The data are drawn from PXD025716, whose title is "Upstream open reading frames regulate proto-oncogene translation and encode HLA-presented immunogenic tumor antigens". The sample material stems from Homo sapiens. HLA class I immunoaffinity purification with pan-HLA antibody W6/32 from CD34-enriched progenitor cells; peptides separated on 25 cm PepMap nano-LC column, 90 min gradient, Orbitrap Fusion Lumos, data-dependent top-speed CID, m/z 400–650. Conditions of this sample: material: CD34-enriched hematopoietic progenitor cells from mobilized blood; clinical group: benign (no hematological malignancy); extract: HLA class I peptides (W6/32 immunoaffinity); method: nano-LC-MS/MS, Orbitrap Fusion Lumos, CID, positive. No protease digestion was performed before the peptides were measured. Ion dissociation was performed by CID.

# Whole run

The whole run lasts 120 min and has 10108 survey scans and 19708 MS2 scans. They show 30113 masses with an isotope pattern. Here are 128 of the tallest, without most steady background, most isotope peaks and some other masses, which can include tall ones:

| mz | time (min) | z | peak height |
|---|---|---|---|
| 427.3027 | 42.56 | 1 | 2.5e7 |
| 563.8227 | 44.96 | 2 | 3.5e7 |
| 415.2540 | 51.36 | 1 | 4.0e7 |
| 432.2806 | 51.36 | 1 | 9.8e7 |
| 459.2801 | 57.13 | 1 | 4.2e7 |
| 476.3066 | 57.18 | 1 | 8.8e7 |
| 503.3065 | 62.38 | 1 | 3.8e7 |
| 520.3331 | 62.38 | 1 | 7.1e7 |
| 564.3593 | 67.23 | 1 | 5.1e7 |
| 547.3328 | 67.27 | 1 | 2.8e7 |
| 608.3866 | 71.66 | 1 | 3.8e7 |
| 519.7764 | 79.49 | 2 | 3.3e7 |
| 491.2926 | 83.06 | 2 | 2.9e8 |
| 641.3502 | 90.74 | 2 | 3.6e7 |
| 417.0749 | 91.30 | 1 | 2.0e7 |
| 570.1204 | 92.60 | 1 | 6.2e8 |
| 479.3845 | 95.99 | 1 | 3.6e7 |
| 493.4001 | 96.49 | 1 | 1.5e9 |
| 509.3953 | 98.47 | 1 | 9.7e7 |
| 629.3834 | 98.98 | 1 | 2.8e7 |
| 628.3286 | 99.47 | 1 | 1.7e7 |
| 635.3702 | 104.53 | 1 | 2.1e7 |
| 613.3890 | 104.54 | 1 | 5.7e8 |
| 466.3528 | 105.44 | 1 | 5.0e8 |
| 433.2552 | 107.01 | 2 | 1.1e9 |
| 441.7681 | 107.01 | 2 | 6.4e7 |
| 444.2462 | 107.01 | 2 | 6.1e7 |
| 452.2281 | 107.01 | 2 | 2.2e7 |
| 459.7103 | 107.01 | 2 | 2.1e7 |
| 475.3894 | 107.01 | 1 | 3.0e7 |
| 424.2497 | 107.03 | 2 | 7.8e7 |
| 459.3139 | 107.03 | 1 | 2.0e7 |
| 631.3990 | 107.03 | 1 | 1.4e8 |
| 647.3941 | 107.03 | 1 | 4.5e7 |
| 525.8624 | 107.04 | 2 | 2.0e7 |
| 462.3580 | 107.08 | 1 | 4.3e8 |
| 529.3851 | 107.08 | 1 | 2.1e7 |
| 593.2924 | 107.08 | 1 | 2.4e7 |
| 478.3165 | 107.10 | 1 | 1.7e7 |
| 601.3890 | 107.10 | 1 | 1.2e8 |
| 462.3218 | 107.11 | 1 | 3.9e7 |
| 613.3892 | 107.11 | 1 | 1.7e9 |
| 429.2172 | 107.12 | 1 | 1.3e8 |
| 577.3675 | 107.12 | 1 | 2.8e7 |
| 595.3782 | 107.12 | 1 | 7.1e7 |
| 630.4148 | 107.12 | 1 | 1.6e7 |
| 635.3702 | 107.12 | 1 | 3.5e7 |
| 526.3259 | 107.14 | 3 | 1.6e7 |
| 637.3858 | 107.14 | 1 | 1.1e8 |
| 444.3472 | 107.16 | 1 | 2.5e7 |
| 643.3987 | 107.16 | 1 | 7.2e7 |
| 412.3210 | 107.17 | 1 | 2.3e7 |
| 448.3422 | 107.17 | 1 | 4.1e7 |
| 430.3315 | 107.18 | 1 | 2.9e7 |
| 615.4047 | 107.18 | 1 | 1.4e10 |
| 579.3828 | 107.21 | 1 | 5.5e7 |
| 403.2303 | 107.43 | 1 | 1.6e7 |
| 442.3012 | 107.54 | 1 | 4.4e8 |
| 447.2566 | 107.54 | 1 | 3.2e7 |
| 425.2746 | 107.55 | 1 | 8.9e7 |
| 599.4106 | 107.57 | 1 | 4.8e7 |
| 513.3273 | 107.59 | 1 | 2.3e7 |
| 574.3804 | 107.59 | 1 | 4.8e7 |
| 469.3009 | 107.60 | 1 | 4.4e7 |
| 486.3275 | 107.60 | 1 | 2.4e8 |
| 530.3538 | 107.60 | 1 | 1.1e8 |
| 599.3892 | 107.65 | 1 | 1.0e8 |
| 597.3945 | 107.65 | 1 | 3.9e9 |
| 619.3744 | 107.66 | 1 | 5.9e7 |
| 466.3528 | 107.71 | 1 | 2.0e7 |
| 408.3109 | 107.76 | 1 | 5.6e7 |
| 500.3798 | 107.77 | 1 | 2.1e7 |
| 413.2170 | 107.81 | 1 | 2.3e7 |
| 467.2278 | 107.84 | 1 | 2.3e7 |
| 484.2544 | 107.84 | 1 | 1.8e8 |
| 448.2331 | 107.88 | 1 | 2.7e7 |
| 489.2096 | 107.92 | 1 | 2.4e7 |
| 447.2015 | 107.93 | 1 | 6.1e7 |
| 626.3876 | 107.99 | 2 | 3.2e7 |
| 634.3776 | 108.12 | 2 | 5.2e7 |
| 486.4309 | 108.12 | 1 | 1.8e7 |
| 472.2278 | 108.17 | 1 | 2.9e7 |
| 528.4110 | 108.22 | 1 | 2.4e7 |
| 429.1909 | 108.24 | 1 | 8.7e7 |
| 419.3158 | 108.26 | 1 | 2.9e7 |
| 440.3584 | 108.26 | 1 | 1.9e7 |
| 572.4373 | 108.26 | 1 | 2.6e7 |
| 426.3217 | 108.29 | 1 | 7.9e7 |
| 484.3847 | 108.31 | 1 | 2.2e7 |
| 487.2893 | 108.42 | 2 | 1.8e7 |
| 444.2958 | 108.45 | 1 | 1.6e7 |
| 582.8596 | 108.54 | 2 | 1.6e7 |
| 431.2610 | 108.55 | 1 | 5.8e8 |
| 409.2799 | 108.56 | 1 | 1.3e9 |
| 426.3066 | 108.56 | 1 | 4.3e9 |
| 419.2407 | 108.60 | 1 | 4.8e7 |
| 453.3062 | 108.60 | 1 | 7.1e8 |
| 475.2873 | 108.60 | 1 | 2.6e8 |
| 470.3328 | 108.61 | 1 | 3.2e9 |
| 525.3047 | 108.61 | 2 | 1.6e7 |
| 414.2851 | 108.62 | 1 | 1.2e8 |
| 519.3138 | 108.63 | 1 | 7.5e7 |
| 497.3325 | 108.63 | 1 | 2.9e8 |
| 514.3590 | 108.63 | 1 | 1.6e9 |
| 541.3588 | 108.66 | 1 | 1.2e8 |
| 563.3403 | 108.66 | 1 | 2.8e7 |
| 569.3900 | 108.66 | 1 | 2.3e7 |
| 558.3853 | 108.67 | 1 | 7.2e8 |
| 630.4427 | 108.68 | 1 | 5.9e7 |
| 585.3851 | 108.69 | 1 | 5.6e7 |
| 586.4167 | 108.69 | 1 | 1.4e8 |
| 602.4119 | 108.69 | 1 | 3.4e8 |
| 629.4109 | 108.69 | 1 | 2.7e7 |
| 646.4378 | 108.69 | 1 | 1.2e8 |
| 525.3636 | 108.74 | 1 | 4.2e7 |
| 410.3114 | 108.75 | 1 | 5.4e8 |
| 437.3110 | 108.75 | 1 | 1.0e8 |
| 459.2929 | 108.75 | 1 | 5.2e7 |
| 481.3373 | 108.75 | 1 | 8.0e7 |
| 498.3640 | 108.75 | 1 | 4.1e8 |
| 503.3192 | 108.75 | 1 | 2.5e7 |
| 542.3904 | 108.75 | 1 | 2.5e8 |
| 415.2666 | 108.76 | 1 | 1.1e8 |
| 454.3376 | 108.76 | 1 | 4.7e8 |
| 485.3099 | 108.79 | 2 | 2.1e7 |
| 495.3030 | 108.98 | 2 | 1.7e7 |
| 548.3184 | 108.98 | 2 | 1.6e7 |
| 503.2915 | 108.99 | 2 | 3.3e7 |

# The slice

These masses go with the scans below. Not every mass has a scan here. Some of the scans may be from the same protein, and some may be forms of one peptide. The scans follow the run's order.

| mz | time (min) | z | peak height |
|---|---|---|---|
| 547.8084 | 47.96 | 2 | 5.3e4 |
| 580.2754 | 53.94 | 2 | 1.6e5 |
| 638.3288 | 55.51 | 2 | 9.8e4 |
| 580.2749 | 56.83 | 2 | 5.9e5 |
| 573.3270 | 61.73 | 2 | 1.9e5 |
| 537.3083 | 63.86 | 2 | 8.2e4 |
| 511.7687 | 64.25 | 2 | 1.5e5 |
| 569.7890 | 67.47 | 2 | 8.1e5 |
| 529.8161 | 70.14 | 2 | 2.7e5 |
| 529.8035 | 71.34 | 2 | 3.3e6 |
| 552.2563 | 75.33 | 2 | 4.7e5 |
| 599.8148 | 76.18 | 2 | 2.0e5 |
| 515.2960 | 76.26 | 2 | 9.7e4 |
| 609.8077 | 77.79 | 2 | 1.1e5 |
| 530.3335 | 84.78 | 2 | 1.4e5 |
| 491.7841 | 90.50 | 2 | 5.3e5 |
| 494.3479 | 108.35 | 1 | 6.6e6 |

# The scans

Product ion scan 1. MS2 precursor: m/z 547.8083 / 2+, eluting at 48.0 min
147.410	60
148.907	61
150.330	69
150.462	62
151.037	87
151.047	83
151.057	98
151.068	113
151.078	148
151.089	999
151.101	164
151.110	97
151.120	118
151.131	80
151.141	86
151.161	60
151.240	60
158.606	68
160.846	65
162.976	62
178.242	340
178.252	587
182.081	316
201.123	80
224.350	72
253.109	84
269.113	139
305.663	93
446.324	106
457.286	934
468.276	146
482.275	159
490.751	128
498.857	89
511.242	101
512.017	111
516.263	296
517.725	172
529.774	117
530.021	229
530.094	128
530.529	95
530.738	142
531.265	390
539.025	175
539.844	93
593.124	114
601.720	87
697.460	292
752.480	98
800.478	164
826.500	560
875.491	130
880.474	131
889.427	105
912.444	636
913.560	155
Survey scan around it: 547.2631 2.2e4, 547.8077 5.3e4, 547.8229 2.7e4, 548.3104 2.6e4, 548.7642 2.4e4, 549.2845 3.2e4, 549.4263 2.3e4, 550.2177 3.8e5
Ion assignments:
182.081  y1 +Y
269.113  y2 +S
511.242  y4 +LE
880.474  y7 +KQL
697.460  b6
826.500  b7 +E
Potential peptides:
- ITKQLLESY, 0.90
Protein: Unconventional myosin-Vc (MYO5C, Q9NQX4)

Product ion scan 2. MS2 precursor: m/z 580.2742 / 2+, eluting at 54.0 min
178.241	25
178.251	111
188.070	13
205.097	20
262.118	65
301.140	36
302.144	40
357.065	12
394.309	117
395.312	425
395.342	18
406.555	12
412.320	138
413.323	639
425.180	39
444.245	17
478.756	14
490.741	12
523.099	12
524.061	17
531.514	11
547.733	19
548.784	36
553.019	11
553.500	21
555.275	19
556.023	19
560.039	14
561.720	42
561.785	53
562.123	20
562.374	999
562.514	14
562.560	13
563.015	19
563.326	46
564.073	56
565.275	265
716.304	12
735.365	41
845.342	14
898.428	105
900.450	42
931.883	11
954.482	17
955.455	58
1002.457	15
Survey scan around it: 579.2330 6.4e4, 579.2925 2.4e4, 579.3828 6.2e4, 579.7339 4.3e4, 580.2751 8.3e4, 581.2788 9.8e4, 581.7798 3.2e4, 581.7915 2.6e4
Ion assignments:
205.097  y1 +W
262.118  y2 +G
425.180  y3 +Y
716.304  y5 +QY
845.342  y6 +E
444.245  b4
735.365  b6 +QY
898.428  b7 +Y
955.455  b8 +G
555.275  b5-NH3
Potential peptides:
- KSVEQYYGW, 0.90
Protein: YEATS domain-containing protein 2 (YEATS2, Q9ULM3)

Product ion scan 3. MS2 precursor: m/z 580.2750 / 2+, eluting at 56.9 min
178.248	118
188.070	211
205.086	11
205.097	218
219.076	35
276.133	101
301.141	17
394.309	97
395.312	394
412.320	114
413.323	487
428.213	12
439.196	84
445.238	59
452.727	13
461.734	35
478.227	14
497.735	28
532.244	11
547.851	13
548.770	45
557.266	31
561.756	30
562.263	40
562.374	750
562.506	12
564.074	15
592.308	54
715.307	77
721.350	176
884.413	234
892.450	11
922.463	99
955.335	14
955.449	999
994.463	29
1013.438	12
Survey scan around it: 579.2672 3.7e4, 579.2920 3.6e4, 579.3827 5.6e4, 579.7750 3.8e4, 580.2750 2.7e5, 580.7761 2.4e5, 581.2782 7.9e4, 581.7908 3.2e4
Ion assignments:
205.097  y1 +W
276.133  y2 +A
439.196  y3 +Y
715.307  y5 +FE
445.238  b4
592.308  b5 +F
721.350  b6 +E
884.413  b7 +Y
955.449  b8 +A
478.227  b8²⁺
1013.438  y8-H2O
428.213  b4-NH3
Potential peptides:
- KSTQFEYAW, 0.99
Protein: Mitochondrial fission 1 protein (FIS1, Q9Y3D6)

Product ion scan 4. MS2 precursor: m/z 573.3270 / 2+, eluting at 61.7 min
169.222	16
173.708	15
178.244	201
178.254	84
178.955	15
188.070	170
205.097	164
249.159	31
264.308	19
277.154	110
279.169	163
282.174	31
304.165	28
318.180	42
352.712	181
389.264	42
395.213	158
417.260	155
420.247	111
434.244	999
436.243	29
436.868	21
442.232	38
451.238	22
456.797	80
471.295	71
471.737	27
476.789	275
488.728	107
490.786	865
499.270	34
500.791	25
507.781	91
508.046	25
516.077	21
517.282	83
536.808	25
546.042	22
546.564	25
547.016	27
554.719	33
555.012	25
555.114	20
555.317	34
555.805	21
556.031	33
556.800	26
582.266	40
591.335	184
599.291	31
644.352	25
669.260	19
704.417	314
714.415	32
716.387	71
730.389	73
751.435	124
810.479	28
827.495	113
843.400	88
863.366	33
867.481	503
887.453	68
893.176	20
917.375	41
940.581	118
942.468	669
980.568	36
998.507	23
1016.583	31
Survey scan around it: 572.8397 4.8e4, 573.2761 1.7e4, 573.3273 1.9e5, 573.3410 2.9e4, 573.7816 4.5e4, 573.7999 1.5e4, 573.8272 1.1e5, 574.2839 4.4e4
Ion assignments:
279.169  y2 +LF
442.232  y3 +Y
555.317  y4 +L
751.435  y6 +PV
395.213  b3 +RTH
591.335  b5 +PV
704.417  b6 +L
352.712  b6²⁺
867.481  b7 +Y
434.244  b7²⁺
980.568  b8 +L
490.786  b8²⁺
249.159  internal-LY-CO
277.154  internal-LY
Potential peptides:
- RTHPVLYLF, 0.99
Protein: Sulfotransferase 1A1 (SULT1A1, P50225) (or a close relative)

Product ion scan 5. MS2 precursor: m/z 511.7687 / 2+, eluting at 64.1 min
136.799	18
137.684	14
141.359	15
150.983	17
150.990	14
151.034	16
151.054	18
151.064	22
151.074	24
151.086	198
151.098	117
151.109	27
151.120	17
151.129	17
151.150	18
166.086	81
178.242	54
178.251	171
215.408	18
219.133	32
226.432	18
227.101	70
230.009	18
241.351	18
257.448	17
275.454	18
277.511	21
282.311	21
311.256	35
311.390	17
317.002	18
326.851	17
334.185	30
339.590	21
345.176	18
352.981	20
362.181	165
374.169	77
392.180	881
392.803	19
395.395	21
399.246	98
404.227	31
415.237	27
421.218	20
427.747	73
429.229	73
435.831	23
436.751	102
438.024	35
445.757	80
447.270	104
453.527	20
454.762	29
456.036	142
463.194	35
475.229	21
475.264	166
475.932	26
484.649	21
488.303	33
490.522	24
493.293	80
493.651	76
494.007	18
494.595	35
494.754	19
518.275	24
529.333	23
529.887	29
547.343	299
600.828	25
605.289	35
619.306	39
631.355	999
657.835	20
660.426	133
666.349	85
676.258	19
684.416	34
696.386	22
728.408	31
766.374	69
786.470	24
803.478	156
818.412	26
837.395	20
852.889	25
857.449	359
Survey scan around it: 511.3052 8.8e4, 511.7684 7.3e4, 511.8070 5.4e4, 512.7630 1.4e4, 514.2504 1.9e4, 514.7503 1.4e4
Ion assignments:
166.086  y1 +F
392.180  y3 +PE
619.306  y6 +GGL
766.374  y7 +F
404.227  b3 +KQF
518.275  b5 +GG
631.355  b6 +L
728.408  b7 +P
857.449  b8 +E
429.229  b8²⁺
374.169  y3-H2O
227.101  internal-PE
Potential peptides:
- KQFGGLPEF, 0.99
Protein: ER degradation-enhancing alpha-mannosidase-like protein 2 (EDEM2, Q9BV94)

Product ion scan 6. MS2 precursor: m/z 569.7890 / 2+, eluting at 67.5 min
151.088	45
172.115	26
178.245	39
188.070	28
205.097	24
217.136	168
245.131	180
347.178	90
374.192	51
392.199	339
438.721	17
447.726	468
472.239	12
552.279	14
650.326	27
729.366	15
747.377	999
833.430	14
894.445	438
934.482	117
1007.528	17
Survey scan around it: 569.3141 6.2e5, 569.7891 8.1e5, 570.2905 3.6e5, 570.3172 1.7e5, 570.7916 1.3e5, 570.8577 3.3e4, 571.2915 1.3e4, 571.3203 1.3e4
Ion assignments:
205.097  y1 +W
650.326  y5
747.377  y6 +P
374.192  y6²⁺
894.445  y7 +F
447.726  y7²⁺
1007.528  y8 +L
245.131  b2 +ML
392.199  b3 +F
833.430  b7
934.482  b8 +T
729.366  y6-H2O
438.721  y7-H2O²⁺
217.136  a2
Potential peptides:
- MLFPSRTTW, 0.99
Protein: Mitogen-activated protein kinase kinase kinase kinase 1 (MAP4K1, Q92918)

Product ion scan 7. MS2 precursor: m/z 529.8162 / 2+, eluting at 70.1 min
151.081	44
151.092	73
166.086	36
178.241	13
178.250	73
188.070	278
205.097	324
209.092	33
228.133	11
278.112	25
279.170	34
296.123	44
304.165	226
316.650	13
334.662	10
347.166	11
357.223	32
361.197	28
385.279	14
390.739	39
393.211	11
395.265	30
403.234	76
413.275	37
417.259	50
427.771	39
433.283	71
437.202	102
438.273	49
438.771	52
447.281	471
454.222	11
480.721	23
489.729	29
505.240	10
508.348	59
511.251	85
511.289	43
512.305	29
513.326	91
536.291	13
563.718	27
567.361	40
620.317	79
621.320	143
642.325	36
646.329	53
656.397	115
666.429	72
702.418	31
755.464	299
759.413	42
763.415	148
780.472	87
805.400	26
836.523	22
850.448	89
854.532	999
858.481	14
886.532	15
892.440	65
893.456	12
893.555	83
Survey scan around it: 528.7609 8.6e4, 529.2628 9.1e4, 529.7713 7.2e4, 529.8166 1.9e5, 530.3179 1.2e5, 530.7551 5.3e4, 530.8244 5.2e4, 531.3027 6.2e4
Ion assignments:
205.097  y1 +W
304.165  y2 +V
403.234  y3 +V
886.532  y7
656.397  b6
755.464  b7 +V
854.532  b8 +V
427.771  b8²⁺
836.523  b8-H2O
Potential peptides:
- ATIKEIVVW, 0.99
Protein: Fidgetin-like protein 1 (FIGNL1, Q6PIW4)
Another precursor seems to contribute: ISRPIVNLF, charge 2, m/z 529.82; its peaks: y1 166.086, y2 279.170, b3 357.223, y3 393.211, b5 567.361, b6 666.429, y6 702.418, b7 780.472, b8 893.555

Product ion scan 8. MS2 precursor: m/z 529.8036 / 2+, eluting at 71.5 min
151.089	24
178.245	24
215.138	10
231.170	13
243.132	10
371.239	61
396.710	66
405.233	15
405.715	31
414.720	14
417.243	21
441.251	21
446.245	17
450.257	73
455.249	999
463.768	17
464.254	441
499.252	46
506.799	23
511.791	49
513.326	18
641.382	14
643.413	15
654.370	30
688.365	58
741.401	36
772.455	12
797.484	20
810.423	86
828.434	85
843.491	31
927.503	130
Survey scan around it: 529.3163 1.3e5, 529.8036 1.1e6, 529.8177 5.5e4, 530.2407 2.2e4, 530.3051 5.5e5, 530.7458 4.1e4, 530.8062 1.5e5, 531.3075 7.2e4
Ion assignments:
231.170  y2 +VL
405.233  y4 +SS
688.365  y6 +PW
371.239  b3 +RTL
654.370  b5 +PW
741.401  b6 +S
828.434  b7 +S
414.720  b7²⁺
927.503  b8 +V
464.254  b8²⁺
810.423  b7-H2O
405.715  b7-H2O²⁺
455.249  b8-H2O²⁺
215.138  internal-TL
Potential peptides:
- RTLPWSSVL, 0.99
Protein: TBC1 domain family member 10A (TBC1D10A, Q9BXI6)

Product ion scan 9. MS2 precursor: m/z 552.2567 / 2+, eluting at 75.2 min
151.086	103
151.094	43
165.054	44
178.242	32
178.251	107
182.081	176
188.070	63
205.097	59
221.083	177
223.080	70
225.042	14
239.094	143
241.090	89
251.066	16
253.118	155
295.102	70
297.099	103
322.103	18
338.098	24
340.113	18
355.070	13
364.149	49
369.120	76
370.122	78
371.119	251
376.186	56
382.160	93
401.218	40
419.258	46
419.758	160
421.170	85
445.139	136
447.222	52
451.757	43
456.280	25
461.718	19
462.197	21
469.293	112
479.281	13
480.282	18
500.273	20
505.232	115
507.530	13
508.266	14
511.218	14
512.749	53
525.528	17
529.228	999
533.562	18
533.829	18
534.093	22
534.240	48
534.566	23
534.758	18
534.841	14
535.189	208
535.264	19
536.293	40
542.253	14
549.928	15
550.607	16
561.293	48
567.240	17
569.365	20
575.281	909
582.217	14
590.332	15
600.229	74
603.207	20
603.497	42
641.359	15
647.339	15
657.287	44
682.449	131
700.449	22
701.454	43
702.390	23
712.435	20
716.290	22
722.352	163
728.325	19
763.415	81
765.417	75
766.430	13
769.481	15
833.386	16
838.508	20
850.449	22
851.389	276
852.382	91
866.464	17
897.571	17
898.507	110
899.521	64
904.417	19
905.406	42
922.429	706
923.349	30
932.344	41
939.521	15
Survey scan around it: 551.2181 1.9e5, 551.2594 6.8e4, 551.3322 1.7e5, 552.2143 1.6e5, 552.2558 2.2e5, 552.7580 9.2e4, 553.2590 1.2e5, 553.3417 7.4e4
Ion assignments:
182.081  y1 +Y
253.118  y2 +A
382.160  y3 +E
529.228  y4 +F
657.287  y5 +Q
728.325  y6 +A
376.186  b3 +FID
447.222  b4 +A
575.281  b5 +Q
722.352  b6 +F
851.389  b7 +E
922.429  b8 +A
364.149  y3-H2O
511.218  y4-H2O
833.386  b7-H2O
904.417  b8-H2O
905.406  b8-NH3
462.197  internal-DAQF
Potential peptides:
- FIDAQFEAY, 0.99
Protein: Septin-6 (SEPTIN6, Q14141)

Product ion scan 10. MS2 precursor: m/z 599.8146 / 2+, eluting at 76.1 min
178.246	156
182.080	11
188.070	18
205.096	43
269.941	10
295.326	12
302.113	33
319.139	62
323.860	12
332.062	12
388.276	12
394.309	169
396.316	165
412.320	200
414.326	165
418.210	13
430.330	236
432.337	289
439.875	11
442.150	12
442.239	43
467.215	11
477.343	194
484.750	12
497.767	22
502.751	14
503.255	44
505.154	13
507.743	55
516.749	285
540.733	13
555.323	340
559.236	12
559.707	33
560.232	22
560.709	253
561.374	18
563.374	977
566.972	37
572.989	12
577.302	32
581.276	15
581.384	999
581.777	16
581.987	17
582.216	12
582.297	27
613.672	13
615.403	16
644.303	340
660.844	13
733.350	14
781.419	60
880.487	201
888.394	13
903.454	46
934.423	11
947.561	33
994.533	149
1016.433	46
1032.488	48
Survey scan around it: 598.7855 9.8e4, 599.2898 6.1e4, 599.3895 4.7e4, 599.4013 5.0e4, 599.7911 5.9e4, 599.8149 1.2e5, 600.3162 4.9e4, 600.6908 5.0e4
Ion assignments:
205.096  y1 +W
319.139  y2 +N
418.210  y3 +V
644.303  y5 +PE
442.239  b4
555.323  b5 +I
781.419  b7 +PE
880.487  b8 +V
994.533  b9 +N
497.767  b9²⁺
302.113  y2-NH3
Potential peptides:
- RGIDIPEVNW, 0.99
Protein: ATP-dependent RNA helicase DDX55 (DDX55, Q8NHQ9)

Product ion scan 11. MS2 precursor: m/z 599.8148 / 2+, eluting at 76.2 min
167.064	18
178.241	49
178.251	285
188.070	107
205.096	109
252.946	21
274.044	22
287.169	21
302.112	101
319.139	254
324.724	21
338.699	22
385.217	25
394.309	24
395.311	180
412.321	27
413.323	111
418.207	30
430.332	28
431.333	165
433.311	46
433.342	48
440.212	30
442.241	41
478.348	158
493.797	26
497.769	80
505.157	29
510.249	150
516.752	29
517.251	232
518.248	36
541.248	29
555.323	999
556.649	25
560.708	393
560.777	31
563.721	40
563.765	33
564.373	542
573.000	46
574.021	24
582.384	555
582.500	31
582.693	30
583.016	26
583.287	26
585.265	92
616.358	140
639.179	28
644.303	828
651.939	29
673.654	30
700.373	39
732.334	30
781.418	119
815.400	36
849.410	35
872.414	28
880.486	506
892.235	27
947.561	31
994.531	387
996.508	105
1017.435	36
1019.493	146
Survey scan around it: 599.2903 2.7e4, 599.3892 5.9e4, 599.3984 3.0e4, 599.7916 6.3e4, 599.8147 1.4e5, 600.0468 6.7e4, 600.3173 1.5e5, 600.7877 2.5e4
The same precursor as scan 10 and at about the same time. The peaks in common include that scan's b7, b8, b9, b9²⁺, y1, y2, y3 and y5.
Ion assignments:
205.096  y1 +W
319.139  y2 +N
418.207  y3 +V
644.303  y5 +PE
872.414  y7 +DI
442.241  b4
555.323  b5 +I
781.418  b7 +PE
880.486  b8 +V
994.531  b9 +N
497.769  b9²⁺
302.112  y2-NH3
440.212  internal-PEVN
Potential peptides:
- RGIDIPEVNW, 0.99
Protein: ATP-dependent RNA helicase DDX55 (DDX55, Q8NHQ9)

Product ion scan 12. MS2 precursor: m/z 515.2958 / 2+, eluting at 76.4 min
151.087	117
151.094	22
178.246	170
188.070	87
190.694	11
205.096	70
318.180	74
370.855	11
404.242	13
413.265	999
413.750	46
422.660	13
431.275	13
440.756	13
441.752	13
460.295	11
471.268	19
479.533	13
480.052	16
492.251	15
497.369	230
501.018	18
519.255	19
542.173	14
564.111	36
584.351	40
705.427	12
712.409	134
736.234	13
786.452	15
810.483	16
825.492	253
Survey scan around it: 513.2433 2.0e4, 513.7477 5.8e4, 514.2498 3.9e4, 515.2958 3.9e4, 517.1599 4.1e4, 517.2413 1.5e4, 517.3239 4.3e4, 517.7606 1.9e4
Ion assignments:
205.096  y1 +W
318.180  y2 +L
786.452  y7
471.268  b5
584.351  b6 +L
712.409  b7 +Q
825.492  b8 +L
404.242  b8-H2O²⁺
Potential peptides:
- RSGGLLQLW, 0.99
Protein: Pleckstrin homology-like domain family A member 3 (PHLDA3, Q9Y5J5)

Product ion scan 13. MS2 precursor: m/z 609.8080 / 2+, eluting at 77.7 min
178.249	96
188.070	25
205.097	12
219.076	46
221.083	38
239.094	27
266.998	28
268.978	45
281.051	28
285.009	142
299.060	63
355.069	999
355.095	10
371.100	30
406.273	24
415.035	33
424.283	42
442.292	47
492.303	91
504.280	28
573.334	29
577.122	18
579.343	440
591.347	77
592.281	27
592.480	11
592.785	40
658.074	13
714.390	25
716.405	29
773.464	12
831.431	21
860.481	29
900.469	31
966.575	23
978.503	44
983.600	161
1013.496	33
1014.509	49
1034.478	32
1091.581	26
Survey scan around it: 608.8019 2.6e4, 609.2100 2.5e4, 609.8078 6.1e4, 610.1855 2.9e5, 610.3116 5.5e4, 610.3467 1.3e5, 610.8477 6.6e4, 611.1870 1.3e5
Ion assignments:
205.097  y1 +W
1034.478  y7
714.390  b6
900.469  b7 +W
1014.509  b8 +N
Potential peptides:
- AITKWNWNW, 0.90
Protein: Uncharacterized protein KIAA0825 (KIAA0825, Q8IV33)

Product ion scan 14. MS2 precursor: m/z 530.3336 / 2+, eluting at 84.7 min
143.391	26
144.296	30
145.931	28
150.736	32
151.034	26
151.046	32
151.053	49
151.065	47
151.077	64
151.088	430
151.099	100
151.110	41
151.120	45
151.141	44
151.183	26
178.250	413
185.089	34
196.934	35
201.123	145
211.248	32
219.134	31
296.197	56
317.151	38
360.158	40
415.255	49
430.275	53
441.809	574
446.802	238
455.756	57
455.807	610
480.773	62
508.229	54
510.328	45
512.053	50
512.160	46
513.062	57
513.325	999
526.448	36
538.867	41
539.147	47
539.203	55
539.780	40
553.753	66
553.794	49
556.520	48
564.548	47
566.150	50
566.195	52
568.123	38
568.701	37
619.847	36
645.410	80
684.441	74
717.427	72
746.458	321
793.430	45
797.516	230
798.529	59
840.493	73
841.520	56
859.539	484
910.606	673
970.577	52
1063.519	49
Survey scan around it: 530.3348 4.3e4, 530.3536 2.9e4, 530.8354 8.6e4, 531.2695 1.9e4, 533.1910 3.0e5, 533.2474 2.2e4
Ion assignments:
645.410  y5
746.458  y6 +T
859.539  y7 +L
430.275  y7²⁺
201.123  b2 +VT
415.255  b4 +LT
684.441  b6 +IR
797.516  b7 +L
910.606  b8 +L
455.807  b8²⁺
296.197  b3-H2O
510.328  b5-H2O
446.802  b8-H2O²⁺
Potential peptides:
- VTLTIRLLM, 0.99
Protein: Poly(rC)-binding protein 1 (PCBP1, Q15365) (or a close relative)

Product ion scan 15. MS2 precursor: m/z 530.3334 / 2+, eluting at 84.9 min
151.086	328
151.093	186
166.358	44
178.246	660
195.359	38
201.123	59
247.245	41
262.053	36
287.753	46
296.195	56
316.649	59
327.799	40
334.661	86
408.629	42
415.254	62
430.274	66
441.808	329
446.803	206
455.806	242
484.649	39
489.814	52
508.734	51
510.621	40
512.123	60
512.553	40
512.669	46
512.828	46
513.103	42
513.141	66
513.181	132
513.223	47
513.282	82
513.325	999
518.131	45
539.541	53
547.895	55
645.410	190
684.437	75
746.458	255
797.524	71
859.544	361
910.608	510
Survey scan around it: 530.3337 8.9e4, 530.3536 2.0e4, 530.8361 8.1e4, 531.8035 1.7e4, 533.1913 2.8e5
The same precursor as scan 14 and at about the same time. Shared peaks include that scan's b6, b7, b8, b8²⁺, y5, y6, y7 and y7²⁺.
Ion assignments:
645.410  y5
746.458  y6 +T
859.544  y7 +L
430.274  y7²⁺
201.123  b2 +VT
415.254  b4 +LT
684.437  b6 +IR
797.524  b7 +L
910.608  b8 +L
455.806  b8²⁺
296.195  b3-H2O
446.803  b8-H2O²⁺
Potential peptides:
- VTLTIRLLM, 0.99
Protein: Poly(rC)-binding protein 1 (PCBP1, Q15365) (or a close relative)

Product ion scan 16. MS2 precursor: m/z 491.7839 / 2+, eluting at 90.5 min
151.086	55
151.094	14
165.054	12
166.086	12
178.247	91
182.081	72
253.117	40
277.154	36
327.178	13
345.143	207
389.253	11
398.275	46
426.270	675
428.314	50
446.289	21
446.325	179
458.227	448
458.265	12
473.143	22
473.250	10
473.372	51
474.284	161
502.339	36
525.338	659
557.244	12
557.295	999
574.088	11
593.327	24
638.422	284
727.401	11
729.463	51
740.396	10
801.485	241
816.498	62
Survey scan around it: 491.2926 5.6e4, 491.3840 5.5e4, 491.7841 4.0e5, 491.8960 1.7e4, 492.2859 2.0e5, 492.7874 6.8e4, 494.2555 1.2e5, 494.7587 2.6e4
Ion assignments:
182.081  y1 +Y
345.143  y2 +Y
458.227  y3 +I
557.295  y4 +V
727.401  y6 +GL
426.270  b5
525.338  b6 +V
638.422  b7 +I
801.485  b8 +Y
398.275  a5
277.154  internal-IY
Potential peptides:
- AAIGLVIYY, 0.95
Protein: Translocon-associated protein subunit delta (SSR4, P51571)
Another precursor seems to contribute: KLFIGGLSF, charge 2, m/z 491.29; its peaks: y1 166.086, y2 253.117, b3 389.253, b4 502.339, y6 593.327, b7 729.463, y7 740.396, b8 816.498

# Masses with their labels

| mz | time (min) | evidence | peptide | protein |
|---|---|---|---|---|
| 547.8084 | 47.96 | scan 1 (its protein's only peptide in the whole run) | ITKQLLESY | MYO5C (rests on one peptide) |
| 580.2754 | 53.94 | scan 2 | KSVEQYYGW | YEATS2 |
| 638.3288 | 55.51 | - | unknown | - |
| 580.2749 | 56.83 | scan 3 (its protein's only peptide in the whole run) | KSTQFEYAW | FIS1 (rests on one peptide) |
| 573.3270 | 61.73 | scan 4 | RTHPVLYLF | SULT1A1 (or a close relative) |
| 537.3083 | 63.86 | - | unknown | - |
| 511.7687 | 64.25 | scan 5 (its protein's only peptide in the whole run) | KQFGGLPEF | EDEM2 (rests on one peptide) |
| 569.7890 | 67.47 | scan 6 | MLFPSRTTW | MAP4K1 |
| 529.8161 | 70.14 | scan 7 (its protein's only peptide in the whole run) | ATIKEIVVW | FIGNL1 (rests on one peptide) |
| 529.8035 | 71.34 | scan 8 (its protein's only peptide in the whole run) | RTLPWSSVL | TBC1D10A (rests on one peptide) |
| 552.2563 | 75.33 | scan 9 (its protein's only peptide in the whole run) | FIDAQFEAY | SEPTIN6 (rests on one peptide) |
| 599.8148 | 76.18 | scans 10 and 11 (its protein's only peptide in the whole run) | RGIDIPEVNW | DDX55 (rests on one peptide) |
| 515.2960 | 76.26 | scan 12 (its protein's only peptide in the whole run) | RSGGLLQLW | PHLDA3 (rests on one peptide) |
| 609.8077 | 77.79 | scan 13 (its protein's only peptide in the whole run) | AITKWNWNW | KIAA0825 (rests on one peptide) |
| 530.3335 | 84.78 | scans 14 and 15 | VTLTIRLLM | PCBP1 (or a close relative) |
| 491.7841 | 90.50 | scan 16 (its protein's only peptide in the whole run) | AAIGLVIYY | SSR4 (rests on one peptide) |
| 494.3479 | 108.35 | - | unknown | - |